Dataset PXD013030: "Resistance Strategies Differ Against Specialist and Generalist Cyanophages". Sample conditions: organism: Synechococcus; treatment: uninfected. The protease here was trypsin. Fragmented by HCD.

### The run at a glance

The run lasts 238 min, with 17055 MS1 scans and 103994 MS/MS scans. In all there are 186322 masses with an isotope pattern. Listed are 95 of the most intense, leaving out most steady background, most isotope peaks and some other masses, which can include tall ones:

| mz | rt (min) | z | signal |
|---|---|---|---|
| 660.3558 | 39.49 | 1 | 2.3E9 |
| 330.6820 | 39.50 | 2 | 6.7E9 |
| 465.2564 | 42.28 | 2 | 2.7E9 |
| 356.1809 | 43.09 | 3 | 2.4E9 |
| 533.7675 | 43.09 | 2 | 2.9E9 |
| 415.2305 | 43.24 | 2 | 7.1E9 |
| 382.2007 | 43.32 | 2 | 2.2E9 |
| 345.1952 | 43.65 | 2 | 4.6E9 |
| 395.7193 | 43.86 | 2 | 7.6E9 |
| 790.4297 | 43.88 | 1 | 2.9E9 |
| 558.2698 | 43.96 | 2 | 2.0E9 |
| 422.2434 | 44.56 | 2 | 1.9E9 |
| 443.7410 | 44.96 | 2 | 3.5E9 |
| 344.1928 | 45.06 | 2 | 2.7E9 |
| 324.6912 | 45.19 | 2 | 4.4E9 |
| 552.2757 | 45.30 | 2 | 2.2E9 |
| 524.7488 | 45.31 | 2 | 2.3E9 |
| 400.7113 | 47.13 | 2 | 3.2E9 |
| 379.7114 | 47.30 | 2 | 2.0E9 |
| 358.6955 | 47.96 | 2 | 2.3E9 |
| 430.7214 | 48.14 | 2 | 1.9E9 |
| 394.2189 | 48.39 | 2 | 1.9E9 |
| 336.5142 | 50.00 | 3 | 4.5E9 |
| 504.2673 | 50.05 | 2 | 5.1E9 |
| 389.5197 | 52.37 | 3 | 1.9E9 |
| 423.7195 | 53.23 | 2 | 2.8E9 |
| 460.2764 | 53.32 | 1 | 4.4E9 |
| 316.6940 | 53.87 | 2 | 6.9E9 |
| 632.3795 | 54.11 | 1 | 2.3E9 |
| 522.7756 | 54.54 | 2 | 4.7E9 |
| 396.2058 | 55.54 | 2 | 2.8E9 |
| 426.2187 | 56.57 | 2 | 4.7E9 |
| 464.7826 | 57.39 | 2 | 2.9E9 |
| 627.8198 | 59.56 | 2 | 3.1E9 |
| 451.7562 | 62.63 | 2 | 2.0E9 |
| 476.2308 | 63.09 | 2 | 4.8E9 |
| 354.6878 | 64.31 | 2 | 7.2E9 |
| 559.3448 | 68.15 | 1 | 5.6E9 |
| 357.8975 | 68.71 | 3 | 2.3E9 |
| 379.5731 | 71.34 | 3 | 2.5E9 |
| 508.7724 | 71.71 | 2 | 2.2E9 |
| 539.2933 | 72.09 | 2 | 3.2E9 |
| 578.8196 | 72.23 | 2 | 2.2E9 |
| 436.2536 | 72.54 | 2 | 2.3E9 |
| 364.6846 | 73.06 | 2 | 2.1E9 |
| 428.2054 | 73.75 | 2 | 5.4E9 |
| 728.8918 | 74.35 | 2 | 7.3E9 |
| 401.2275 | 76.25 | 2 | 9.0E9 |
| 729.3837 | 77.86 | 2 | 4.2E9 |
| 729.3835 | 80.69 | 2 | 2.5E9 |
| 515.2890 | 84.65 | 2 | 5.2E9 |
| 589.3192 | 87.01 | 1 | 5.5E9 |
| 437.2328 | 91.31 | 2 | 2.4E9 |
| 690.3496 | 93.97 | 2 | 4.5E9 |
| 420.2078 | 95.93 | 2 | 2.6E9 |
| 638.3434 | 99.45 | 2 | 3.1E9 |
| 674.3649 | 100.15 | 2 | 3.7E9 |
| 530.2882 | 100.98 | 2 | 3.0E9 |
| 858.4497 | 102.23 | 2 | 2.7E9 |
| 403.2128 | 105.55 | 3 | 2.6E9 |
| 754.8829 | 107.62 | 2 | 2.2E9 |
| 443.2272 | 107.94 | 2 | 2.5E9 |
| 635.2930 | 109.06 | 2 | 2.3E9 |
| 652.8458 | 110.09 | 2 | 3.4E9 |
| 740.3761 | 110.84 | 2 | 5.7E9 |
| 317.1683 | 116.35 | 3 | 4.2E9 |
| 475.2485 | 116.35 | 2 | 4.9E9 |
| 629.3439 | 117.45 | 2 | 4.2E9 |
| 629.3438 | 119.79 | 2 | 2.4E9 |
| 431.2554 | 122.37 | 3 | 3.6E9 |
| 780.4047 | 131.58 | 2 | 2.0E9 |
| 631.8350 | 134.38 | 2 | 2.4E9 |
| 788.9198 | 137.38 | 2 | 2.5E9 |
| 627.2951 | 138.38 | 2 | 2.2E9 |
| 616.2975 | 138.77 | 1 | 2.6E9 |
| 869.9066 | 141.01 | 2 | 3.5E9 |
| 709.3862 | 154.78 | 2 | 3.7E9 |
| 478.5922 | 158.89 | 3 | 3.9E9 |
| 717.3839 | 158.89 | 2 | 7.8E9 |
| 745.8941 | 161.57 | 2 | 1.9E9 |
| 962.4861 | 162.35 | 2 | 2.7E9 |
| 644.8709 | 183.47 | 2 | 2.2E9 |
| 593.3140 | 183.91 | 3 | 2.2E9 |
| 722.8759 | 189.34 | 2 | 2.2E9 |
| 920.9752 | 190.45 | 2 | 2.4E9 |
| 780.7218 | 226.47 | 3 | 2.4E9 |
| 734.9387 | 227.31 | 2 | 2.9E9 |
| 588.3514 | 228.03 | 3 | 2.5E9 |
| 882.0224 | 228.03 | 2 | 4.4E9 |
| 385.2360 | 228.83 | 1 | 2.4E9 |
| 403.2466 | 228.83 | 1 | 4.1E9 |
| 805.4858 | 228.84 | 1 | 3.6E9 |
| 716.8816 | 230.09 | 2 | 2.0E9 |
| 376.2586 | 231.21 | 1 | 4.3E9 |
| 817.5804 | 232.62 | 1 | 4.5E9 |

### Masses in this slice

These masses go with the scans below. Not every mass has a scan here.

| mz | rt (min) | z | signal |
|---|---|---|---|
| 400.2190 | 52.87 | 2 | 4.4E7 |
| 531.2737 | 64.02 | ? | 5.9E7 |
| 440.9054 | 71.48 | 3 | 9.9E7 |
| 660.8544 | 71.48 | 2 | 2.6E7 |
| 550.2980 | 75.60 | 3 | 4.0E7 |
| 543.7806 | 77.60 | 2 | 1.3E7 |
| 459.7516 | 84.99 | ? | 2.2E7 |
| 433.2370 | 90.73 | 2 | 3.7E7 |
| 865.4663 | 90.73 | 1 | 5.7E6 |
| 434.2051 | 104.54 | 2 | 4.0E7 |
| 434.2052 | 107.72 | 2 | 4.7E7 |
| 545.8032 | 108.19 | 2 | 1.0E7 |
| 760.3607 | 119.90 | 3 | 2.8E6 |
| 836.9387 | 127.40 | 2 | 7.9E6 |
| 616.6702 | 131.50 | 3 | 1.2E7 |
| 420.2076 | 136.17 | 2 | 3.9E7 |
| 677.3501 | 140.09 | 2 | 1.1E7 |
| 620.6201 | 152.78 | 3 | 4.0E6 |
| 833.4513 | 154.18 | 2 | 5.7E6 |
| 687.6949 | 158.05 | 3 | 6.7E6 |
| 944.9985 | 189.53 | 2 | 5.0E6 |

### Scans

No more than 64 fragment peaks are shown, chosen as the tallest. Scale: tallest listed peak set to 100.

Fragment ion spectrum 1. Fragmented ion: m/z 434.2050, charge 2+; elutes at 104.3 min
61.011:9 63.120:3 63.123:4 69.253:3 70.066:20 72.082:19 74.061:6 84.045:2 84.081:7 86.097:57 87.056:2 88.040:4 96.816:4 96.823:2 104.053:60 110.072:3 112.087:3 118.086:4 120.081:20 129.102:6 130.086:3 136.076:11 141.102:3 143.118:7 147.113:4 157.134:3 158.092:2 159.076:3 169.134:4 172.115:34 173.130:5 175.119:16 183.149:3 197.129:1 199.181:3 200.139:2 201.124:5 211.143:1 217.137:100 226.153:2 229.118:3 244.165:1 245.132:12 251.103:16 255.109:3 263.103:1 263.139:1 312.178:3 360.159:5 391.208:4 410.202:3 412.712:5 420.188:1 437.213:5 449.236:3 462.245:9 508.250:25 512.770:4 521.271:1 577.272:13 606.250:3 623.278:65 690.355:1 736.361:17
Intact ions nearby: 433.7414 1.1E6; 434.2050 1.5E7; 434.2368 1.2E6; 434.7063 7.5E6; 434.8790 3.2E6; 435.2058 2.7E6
Leading candidate: MLDAFS(fo)R
Est. probability: 90%
Other candidates: none found
Annotated peaks: immonium L/I 86.097, immonium D 88.040, immonium M 104.053, immonium R-NH3 112.087, immonium F 120.081, y1-NH3+ 158.092, y1+ 175.119, LD-CO internal 201.124, a2+ 217.137, LD internal 229.118, b2+ 245.132, FS(fo) internal 263.103, b3+ 360.159, y3-NH3+ 420.188, y3+ 437.213, y4+ 508.250, y5-NH3+ 606.250, y5+ 623.278, y6+ 736.361

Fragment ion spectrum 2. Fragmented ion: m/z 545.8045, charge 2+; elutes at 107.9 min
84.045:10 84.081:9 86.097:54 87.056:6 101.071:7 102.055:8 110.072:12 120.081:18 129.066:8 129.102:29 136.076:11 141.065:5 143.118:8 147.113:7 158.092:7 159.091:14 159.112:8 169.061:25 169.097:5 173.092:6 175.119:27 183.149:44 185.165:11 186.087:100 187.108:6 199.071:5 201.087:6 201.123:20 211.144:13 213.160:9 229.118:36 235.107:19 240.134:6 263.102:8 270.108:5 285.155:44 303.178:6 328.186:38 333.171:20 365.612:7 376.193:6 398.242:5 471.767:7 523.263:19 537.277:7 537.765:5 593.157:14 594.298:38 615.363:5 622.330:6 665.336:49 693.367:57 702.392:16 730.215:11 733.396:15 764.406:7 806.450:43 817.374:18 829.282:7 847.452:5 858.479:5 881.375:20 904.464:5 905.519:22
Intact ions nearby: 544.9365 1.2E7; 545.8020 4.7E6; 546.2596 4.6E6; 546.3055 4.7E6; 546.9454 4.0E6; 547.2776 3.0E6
Leading candidate: GQVIVAFSNR
Est. probability: 99%
Other candidates: none found
Annotated peaks: immonium Q-NH3 84.045, immonium L/I 86.097, immonium N 87.056, immonium Q 101.071, immonium F 120.081, a2+ 158.092, b2-NH3+ 169.061, y1+ 175.119, VI-CO internal 185.165, b2+ 186.087, VI internal 213.160, FS internal 235.107, b3+ 285.155, y3+ 376.193, b4+ 398.242, y4+ 523.263, y5+ 594.298, y6+ 693.367, y7+ 806.450, y8+ 905.519

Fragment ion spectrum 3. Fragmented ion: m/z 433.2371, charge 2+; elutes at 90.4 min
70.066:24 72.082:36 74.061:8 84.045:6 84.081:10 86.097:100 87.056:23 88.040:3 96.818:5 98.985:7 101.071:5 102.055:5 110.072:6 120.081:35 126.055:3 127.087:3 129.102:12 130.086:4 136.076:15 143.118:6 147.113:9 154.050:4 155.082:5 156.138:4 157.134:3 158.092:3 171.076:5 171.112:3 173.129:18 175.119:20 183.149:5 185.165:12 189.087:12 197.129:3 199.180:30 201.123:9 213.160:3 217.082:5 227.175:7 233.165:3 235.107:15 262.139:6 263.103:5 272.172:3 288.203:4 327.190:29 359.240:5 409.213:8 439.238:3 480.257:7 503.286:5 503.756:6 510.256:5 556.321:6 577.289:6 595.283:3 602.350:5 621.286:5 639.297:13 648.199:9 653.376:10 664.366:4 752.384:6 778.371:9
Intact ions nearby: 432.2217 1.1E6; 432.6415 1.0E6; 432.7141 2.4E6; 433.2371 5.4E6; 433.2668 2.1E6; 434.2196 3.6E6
Leading candidate: LLETFDK
Est. probability: 99%
Other candidates: none found
Annotated peaks: immonium T 74.061, immonium E-H2O 84.045, immonium K-NH3 84.081, immonium L/I 86.097, immonium D 88.040, immonium E 102.055, immonium F 120.081, y1-H2O+ 129.102, y1-NH3+ 130.086, y1+ 147.113, a2+ 199.180, b2+ 227.175, y2+ 262.139, y3+ 409.213, y4+ 510.256, y5-H2O+ 621.286, y5+ 639.297, y6+ 752.384

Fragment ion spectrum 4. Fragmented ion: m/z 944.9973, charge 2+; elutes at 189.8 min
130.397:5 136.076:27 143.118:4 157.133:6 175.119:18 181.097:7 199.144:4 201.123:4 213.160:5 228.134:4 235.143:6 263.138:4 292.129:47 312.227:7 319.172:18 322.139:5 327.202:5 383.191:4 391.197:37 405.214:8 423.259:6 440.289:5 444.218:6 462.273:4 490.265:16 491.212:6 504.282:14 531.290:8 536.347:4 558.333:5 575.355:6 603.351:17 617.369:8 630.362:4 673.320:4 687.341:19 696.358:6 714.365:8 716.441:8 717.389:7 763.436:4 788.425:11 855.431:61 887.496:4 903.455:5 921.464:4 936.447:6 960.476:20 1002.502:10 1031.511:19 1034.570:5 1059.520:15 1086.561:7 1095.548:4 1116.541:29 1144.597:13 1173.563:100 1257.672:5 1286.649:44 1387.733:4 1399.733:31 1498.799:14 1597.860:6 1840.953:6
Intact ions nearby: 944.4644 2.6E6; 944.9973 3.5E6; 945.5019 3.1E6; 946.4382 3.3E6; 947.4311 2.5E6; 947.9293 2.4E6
Leading candidate: YQVVLLGGGFPAPVGDGSR
Est. probability: 99%
Other candidates: none found
Annotated peaks: immonium Y 136.076, y1+ 175.119, VV internal 199.144, VL internal 213.160, QV internal 228.134, b2+ 292.129, VVL internal 312.227, y3+ 319.172, QVV internal 327.202, b3+ 391.197, QVVL internal 440.289, a4+ 462.273, b4+ 490.265, a5+ 575.355, b5+ 603.351, y7+ 687.341, y9+ 855.431, b9+ 887.496, y10+ 1002.502, b10+ 1034.570, y11+ 1059.520, y12+ 1116.541, y13+ 1173.563, y14+ 1286.649, y15+ 1399.733, y16+ 1498.799, y17+ 1597.860

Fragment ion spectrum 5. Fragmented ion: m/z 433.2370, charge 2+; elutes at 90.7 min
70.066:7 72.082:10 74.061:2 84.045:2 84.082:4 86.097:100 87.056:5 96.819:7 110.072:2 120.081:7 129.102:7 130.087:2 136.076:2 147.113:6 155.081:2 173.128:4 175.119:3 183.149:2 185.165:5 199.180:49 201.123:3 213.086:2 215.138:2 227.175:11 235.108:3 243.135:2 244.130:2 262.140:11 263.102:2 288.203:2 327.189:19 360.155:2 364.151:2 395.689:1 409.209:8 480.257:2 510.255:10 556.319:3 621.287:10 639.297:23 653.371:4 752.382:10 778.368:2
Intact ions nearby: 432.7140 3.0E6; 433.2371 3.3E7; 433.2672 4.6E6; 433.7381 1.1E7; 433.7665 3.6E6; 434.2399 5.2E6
Same precursor as scan 3 and at about the same time. Shared peaks include scan 3's b2+, y1+, y2+, y3+, y4+, y5+ and y6+.
Leading candidate: LLETFDK
Est. probability: 99%
Other candidates: none found
Annotated peaks: immonium T 74.061, immonium E-H2O 84.045, immonium K-NH3 84.082, immonium L/I 86.097, immonium F 120.081, y1-H2O+ 129.102, y1-NH3+ 130.087, y1+ 147.113, a2+ 199.180, LE-CO internal 215.138, b2+ 227.175, FD-CO internal 235.108, LE internal 243.135, y2-H2O+ 244.130, y2+ 262.140, FD internal 263.102, TFD internal 364.151, y3+ 409.209, y4+ 510.255, y5-H2O+ 621.287, y5+ 639.297, y6+ 752.382

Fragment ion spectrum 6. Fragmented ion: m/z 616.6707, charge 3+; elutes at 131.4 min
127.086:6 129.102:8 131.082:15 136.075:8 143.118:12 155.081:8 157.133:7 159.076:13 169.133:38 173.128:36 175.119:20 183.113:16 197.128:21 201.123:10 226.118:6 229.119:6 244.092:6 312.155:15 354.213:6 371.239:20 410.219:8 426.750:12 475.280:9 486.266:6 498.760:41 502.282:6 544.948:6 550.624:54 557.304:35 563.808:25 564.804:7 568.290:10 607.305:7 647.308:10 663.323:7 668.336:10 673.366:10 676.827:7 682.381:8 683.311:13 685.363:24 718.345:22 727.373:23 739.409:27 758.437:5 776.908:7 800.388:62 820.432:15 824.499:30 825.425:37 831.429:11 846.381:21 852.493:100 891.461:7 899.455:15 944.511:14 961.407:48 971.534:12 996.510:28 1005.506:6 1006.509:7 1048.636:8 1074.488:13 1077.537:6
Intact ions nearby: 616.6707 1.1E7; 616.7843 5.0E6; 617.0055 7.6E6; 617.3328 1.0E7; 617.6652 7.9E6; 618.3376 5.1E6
Leading candidate: DTLRPVGLPVDQGEPVR
Est. probability: 99%
Other candidates: none found
Annotated peaks: PV-CO internal 169.133, y1+ 175.119, PV internal 197.128, DQ internal 244.092, b3-H2O+ 312.155, y3-NH3+ 354.213, y3+ 371.239, b8++ 426.750, b9++ 475.280, b4+ 486.266, y9++ 498.760, y5+ 557.304, y6-NH3+ 668.336, b6+ 682.381, y6+ 685.363, b7+ 739.409, y7+ 800.388, a8+ 824.499, b8+ 852.493, y8+ 899.455, y9+ 996.510
Probable co-eluting peptide: SAIDYDVMYR/2 at m/z 616.79, with b2+ 159.076, y4+ 568.290, y6+ 846.381, y7+ 961.407, y8+ 1074.488

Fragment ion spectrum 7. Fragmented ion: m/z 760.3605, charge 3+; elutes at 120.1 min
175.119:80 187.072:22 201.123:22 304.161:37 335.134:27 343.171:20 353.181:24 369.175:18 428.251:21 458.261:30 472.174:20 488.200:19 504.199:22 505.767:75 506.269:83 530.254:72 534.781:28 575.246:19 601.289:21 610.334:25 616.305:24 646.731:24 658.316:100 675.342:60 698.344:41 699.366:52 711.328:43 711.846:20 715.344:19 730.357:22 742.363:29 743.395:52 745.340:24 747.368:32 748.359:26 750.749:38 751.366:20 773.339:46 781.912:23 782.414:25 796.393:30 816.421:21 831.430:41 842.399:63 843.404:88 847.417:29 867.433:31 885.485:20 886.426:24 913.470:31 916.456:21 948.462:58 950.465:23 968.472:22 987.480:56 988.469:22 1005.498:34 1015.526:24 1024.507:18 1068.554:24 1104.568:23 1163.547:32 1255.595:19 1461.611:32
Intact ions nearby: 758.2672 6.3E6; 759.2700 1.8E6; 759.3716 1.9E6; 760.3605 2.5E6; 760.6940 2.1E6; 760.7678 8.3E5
Leading candidate: RGEPGLGEATM(ox)SQTDDELSIR with an M+1 precursor
Est. probability: 90%
Other candidates: none found
Annotated peaks: y1+ 175.119, b3+ 343.171, y9-NH3++ 530.254, b6+ 610.334, b8+ 796.393, y7+ 847.417, b9+ 867.433, y8+ 948.462, b10-H2O+ 950.465, b10+ 968.472, y10+ 1163.547

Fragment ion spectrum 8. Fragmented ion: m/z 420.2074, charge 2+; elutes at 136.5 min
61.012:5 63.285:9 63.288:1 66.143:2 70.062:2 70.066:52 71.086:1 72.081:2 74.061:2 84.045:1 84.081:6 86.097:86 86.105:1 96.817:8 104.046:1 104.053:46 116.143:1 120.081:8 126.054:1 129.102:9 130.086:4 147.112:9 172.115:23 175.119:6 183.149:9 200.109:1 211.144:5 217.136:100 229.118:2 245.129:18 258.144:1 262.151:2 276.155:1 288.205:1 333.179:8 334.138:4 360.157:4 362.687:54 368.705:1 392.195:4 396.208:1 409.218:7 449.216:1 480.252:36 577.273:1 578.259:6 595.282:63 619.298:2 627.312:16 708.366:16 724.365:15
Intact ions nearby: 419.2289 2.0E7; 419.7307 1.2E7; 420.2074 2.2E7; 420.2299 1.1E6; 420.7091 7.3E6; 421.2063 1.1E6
Relative to scan 1, this peptide measures about 28.00 Da lighter. The peaks in common include that scan's b2+, b3+ and y1+. Shifted by that mass: scan 1's y3+ to 409.218, y4+ to 480.252, y5+ to 595.282, y6+ to 708.366.
Leading candidate: MLDAFSR
Est. probability: 99%
Other candidates: none found
Annotated peaks: immonium L/I 86.097, immonium M 104.053, immonium F 120.081, y1+ 175.119, a2+ 217.136, LD internal 229.118, b2+ 245.129, y2+ 262.151, DAF internal 334.138, b3+ 360.157, y3-NH3+ 392.195, y3+ 409.218, y4+ 480.252, y5-H2O+ 577.273, b5+ 578.259, y5+ 595.282, y6+ 708.366

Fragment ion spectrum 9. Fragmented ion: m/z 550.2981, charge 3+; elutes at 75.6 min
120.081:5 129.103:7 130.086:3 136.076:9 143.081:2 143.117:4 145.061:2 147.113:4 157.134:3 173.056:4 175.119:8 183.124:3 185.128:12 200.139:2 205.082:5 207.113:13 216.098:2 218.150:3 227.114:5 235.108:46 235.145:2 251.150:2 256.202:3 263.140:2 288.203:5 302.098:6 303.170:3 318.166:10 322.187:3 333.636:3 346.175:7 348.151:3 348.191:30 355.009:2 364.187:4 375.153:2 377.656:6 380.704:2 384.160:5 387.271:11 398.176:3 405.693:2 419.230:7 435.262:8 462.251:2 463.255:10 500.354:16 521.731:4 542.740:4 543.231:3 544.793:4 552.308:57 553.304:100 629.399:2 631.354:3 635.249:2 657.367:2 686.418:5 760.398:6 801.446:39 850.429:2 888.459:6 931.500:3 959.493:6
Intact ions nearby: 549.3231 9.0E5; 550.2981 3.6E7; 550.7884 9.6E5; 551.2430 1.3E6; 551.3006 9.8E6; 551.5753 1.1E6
Leading candidate: KM(ox)AAC(cam)LRDGEIVLR with an M+1 precursor
Est. probability: 90%
Other candidates: none found
Annotated peaks: y1+ 175.119, y2+ 288.203, y3+ 387.271, y4+ 500.354, y5+ 629.399, y6+ 686.418, y7+ 801.446

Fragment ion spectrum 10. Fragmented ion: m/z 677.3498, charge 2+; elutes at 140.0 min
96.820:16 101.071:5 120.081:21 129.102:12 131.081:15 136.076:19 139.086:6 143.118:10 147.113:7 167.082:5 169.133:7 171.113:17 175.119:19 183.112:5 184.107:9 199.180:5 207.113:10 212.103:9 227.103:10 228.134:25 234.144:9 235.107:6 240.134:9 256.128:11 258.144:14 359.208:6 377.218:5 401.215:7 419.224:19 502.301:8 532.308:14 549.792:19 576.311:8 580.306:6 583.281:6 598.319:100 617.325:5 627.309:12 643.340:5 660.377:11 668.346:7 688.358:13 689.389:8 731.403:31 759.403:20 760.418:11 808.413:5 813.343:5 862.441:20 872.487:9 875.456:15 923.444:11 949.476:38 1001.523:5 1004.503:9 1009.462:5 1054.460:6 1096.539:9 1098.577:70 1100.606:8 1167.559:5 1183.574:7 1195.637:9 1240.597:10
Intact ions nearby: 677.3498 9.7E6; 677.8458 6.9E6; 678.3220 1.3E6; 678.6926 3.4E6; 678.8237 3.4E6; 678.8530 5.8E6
Leading candidate: LGSFSMAQLGQSK
Est. probability: 90%
Other candidates: none found
Annotated peaks: immonium Q 101.071, immonium F 120.081, y1-H2O+ 129.102, a2+ 143.118, y1+ 147.113, b2+ 171.113, y2+ 234.144, b3-H2O+ 240.134, b3+ 258.144, y4-H2O+ 401.215, y4+ 419.224, y5+ 532.308, y11-H2O++ 583.281, y6-NH3+ 643.340, y7+ 731.403, y8+ 862.441, y9+ 949.476, y10+ 1096.539, y11+ 1183.574, y12+ 1240.597

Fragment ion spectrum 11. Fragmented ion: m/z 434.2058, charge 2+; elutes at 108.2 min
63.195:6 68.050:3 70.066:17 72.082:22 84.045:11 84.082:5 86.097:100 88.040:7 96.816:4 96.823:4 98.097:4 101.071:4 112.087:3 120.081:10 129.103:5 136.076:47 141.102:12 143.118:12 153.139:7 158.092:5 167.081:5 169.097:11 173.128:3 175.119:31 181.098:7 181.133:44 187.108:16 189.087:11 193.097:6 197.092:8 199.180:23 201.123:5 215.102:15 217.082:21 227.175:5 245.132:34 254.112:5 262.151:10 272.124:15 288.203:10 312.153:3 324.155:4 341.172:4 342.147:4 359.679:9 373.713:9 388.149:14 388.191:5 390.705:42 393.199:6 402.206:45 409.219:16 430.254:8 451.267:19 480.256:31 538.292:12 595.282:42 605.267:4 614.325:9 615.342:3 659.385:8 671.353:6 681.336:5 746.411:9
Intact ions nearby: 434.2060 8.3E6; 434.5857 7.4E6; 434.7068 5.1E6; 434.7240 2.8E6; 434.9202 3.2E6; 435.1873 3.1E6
Compared with scan 8, the neutral mass is about 28.00 Da heavier. Recurring here: that scan's y1+, y2+, y3+, y4+ and y5+.
Leading candidate: (fo)-MLDAFSR
Est. probability: 85%
Other candidates: none found
Annotated peaks: immonium L/I 86.097, immonium D 88.040, immonium R-NH3 112.087, immonium F 120.081, y1-NH3+ 158.092, y1+ 175.119, a2+ 245.132, y2+ 262.151, y3+ 409.219, y4+ 480.256, y5+ 595.282

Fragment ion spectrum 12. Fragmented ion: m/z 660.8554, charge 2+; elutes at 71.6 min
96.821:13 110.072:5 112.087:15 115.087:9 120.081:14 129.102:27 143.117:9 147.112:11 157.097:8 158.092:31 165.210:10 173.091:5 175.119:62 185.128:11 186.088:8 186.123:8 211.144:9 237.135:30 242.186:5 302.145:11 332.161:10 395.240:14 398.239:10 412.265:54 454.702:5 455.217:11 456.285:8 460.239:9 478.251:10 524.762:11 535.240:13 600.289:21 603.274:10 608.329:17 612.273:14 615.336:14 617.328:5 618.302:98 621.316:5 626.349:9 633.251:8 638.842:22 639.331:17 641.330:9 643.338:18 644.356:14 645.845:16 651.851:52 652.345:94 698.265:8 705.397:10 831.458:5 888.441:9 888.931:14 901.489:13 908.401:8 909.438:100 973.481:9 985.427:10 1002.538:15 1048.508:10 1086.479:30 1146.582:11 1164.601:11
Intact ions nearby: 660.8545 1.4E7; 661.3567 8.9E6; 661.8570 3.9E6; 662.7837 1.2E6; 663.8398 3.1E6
Leading candidate: VGVRPSASFTSGR
Est. probability: 55%
Other candidates: none found
Annotated peaks: immonium R-NH3 112.087, immonium F 120.081, a2+ 129.102, b2+ 157.097, y1-NH3+ 158.092, y1+ 175.119, y3-NH3+ 302.145, b4-NH3+ 395.240, b4+ 412.265, y9++ 455.217, y10-NH3++ 524.762, precursor-H2O++ 651.851, precursor-NH3++ 652.345, b9+ 901.489, y9+ 909.438, b10+ 1002.538, y10-NH3+ 1048.508, b12+ 1146.582, y11+ 1164.601

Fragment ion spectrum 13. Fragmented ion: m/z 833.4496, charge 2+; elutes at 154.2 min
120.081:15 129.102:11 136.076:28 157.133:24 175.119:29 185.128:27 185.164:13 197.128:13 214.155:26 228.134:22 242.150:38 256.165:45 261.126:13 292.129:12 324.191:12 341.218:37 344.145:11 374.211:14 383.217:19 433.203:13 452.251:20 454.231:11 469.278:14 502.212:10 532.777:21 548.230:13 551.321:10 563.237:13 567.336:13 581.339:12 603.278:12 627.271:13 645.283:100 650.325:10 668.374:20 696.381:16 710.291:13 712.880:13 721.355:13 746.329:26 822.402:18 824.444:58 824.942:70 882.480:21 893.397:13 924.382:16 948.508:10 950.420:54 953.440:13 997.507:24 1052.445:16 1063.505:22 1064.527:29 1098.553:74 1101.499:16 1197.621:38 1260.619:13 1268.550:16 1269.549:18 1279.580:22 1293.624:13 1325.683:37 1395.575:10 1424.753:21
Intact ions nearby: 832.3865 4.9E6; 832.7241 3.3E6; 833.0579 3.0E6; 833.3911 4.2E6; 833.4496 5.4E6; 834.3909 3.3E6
Leading candidate: QLVQVTDSVEALAHR
Est. probability: 99%
Other candidates: none found
Annotated peaks: AL-CO internal 157.133, y1+ 175.119, AL internal 185.128, a2+ 214.155, VQ internal 228.134, b2+ 242.150, ALA internal 256.165, b3-NH3+ 324.191, b3+ 341.218, y3+ 383.217, b4-NH3+ 452.251, b4+ 469.278, b5-NH3+ 551.321, y5+ 567.336, y6+ 696.381, y13++ 712.880, precursor-H2O++ 824.444, precursor-NH3++ 824.942, y8+ 882.480, y9+ 997.507, y10+ 1098.553, y11+ 1197.621, y12+ 1325.683, y13+ 1424.753

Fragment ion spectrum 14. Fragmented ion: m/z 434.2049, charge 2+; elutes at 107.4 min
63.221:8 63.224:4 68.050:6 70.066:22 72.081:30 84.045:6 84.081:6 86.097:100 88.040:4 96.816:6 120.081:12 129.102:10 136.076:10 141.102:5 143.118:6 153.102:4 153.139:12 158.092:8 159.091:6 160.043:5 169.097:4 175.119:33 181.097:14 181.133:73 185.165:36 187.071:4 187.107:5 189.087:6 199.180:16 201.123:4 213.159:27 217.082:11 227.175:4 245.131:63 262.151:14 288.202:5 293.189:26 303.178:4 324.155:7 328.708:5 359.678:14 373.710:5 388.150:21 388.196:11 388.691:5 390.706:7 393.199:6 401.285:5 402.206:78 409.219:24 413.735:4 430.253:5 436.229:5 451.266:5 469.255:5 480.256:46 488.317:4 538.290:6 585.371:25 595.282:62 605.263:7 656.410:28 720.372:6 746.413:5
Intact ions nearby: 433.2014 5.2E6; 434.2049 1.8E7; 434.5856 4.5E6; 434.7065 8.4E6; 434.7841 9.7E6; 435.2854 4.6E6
Same precursor as scan 11. The peaks in common include that scan's y1+, y2+, y3+, y4+ and y5+.
Leading candidate: (fo)-MLDAFSR
Est. probability: 90%
Other candidates: none found
Annotated peaks: immonium L/I 86.097, immonium D 88.040, immonium F 120.081, y1-NH3+ 158.092, b1+ 160.043, y1+ 175.119, a2+ 245.131, y2+ 262.151, b3+ 388.150, y3+ 409.219, y4+ 480.256, y5+ 595.282

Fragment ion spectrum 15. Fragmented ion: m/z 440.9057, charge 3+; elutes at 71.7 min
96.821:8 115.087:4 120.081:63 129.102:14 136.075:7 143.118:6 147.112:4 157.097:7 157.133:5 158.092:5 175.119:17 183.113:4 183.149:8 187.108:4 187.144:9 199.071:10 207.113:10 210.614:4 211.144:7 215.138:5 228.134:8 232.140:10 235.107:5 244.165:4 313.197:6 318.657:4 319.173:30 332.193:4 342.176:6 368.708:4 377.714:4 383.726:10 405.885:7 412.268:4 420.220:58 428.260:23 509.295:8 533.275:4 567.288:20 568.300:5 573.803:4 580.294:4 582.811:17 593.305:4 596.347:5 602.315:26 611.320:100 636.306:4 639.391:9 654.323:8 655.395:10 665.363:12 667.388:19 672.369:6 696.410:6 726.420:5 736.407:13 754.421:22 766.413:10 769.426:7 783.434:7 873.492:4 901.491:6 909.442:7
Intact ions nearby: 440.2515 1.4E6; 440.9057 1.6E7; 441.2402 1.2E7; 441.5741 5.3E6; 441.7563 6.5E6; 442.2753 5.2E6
Leading candidate: VGVRPSASFTSGR
Est. probability: 99%
Other candidates: none found
Annotated peaks: immonium F 120.081, a2+ 129.102, b2+ 157.097, y1-NH3+ 158.092, y1+ 175.119, SF-CO internal 207.113, y4++ 210.614, y2+ 232.140, SF internal 235.107, GVR internal 313.197, y6-H2O++ 318.657, y3+ 319.173, b8-H2O++ 368.708, b8++ 377.714, b4+ 412.268, y4+ 420.220, y10++ 533.275, y5+ 567.288, b12++ 573.803, y11++ 582.811, b6+ 596.347, y12-H2O++ 602.315, y12++ 611.320, y6-H2O+ 636.306, a7+ 639.391, y6+ 654.323, b7+ 667.388, b8-H2O+ 736.407, b8+ 754.421, a9+ 873.492, b9+ 901.491, y9+ 909.442

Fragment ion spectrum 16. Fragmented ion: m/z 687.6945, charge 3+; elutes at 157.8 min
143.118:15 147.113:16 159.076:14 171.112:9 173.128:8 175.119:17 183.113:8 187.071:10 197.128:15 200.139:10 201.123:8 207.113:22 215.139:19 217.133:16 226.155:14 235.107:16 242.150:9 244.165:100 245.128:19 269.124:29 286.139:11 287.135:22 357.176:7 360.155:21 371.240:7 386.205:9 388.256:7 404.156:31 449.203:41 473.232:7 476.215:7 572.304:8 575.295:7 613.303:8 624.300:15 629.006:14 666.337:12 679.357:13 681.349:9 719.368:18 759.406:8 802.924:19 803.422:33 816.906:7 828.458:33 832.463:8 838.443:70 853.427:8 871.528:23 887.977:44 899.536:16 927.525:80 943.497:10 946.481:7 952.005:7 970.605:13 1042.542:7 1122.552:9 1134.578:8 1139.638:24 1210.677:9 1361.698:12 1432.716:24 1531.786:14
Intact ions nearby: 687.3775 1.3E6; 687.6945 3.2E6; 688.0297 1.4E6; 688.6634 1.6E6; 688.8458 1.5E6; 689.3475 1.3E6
Leading candidate: GTQVASRPPSFTLFVNDPK
Est. probability: 99%
Other candidates: none found
Annotated peaks: y1+ 147.113, b2+ 159.076, y2-H2O+ 226.155, y2+ 244.165, b3-H2O+ 269.124, b3+ 287.135, b4+ 386.205, y4+ 473.232, FVND internal 476.215, y5+ 572.304, y10-H2O++ 575.295, y6+ 719.368, y13++ 759.406, y14++ 802.924, y14++ isotope 803.422, y7+ 832.463, y15++ 838.443, y16++ 887.977, y17-NH3++ 943.497, y17++ 952.005, y12+ 1361.698

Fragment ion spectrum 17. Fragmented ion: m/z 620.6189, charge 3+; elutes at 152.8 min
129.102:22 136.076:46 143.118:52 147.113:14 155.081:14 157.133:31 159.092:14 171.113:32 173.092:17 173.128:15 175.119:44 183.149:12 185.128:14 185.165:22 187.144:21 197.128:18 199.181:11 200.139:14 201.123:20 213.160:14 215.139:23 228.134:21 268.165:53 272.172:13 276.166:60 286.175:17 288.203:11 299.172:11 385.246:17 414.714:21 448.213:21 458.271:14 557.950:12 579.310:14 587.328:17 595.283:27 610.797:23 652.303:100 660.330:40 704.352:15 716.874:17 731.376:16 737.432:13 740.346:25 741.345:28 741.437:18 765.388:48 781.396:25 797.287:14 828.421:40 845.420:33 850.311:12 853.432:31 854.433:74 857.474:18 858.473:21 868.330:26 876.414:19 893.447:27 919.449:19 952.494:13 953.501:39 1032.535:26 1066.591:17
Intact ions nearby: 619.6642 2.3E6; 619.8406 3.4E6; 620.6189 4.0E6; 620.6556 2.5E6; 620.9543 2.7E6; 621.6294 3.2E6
Leading candidate: SSDTDGYAAVQIGFGDTR
Est. probability: 99%
Other candidates: none found
Annotated peaks: immonium Y 136.076, y1+ 175.119, y2+ 276.166, AVQ internal 299.172, y4+ 448.213, y5+ 595.283, y6+ 652.303, y7+ 765.388, b8+ 797.287, b9+ 868.330, y8-NH3+ 876.414, y8+ 893.447

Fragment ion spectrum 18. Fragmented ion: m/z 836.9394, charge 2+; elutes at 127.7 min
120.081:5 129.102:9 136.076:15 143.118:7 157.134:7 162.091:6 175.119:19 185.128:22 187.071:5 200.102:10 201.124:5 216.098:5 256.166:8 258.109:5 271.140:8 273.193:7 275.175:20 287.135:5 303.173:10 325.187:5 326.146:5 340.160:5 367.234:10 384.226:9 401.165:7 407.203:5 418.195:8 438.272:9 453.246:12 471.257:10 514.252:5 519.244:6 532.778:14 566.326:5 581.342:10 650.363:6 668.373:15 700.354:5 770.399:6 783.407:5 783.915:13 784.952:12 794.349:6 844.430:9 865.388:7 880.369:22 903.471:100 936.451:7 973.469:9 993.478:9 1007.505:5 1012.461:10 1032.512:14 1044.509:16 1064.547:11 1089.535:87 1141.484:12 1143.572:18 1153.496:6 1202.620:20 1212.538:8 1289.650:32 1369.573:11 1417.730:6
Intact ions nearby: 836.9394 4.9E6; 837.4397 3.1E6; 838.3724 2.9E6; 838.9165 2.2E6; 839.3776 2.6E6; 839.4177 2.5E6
Leading candidate: IAAQSIGEPGTQLTMR
Est. probability: 99%
Other candidates: none found
Annotated peaks: a2+ 157.134, y1+ 175.119, b2+ 185.128, GE internal 187.071, AQ internal 200.102, SI internal 201.124, QS internal 216.098, b3+ 256.166, AAQ internal 271.140, AQS internal 287.135, b4+ 384.226, y3+ 407.203, b5-H2O+ 453.246, b5+ 471.257, b6-H2O+ 566.326, y13-H2O++ 700.354, b8+ 770.399, y8+ 903.471, y9+ 1032.512, y10+ 1089.535, y11+ 1202.620, y12+ 1289.650

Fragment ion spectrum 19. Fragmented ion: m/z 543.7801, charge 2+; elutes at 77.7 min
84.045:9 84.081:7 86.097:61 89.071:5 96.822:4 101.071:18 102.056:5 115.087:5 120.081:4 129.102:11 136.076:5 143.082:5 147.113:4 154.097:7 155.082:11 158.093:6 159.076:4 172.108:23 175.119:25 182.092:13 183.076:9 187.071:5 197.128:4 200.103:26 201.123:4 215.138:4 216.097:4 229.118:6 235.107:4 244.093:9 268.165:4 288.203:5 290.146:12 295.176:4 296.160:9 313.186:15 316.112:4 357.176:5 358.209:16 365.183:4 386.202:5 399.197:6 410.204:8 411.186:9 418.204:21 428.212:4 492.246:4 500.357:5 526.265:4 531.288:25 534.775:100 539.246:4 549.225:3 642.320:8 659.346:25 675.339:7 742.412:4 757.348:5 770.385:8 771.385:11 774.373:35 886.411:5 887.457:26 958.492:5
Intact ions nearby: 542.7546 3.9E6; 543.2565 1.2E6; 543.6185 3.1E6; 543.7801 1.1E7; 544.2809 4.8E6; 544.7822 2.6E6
Leading candidate: QALDQLQDR
Est. probability: 99%
Other candidates: none found
Annotated peaks: immonium Q-NH3 84.045, immonium L/I 86.097, a1+ 101.071, y1-NH3+ 158.093, a2+ 172.108, y1+ 175.119, b2-H2O+ 182.092, b2-NH3+ 183.076, b2+ 200.103, LD-CO internal 201.123, DQ-CO internal 216.097, LD internal 229.118, DQ internal 244.093, y2+ 290.146, b3-H2O+ 295.176, b3-NH3+ 296.160, b3+ 313.186, LDQ internal 357.176, b4-H2O+ 410.204, b4-NH3+ 411.186, y3+ 418.204, b4+ 428.212, y4+ 531.288, precursor-H2O++ 534.775, b5-NH3+ 539.246, y5-NH3+ 642.320, y5+ 659.346, y6-NH3+ 757.348, y6+ 774.373, y7+ 887.457, y8+ 958.492

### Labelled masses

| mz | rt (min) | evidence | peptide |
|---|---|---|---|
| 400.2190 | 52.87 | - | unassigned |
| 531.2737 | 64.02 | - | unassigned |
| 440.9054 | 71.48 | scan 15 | VGVRPSASFTSGR |
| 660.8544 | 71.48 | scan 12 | VGVRPSASFTSGR (uncertain) |
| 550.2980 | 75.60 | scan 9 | KM(ox)AAC(cam)LRDGEIVLR with an M+1 precursor |
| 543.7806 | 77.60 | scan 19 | QALDQLQDR |
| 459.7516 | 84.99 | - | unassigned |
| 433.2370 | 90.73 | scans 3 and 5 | LLETFDK |
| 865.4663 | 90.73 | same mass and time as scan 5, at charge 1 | LLETFDK |
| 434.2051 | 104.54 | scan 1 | MLDAFS(fo)R |
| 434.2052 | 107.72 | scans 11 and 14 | (fo)-MLDAFSR |
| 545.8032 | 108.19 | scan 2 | GQVIVAFSNR |
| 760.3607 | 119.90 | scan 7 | RGEPGLGEATM(ox)SQTDDELSIR with an M+1 precursor |
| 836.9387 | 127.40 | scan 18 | IAAQSIGEPGTQLTMR |
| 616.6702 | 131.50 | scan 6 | DTLRPVGLPVDQGEPVR |
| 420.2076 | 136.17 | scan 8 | MLDAFSR |
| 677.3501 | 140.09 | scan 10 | LGSFSMAQLGQSK |
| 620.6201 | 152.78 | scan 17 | SSDTDGYAAVQIGFGDTR |
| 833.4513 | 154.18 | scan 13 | QLVQVTDSVEALAHR |
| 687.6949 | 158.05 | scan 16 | GTQVASRPPSFTLFVNDPK |
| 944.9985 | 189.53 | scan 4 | YQVVLLGGGFPAPVGDGSR |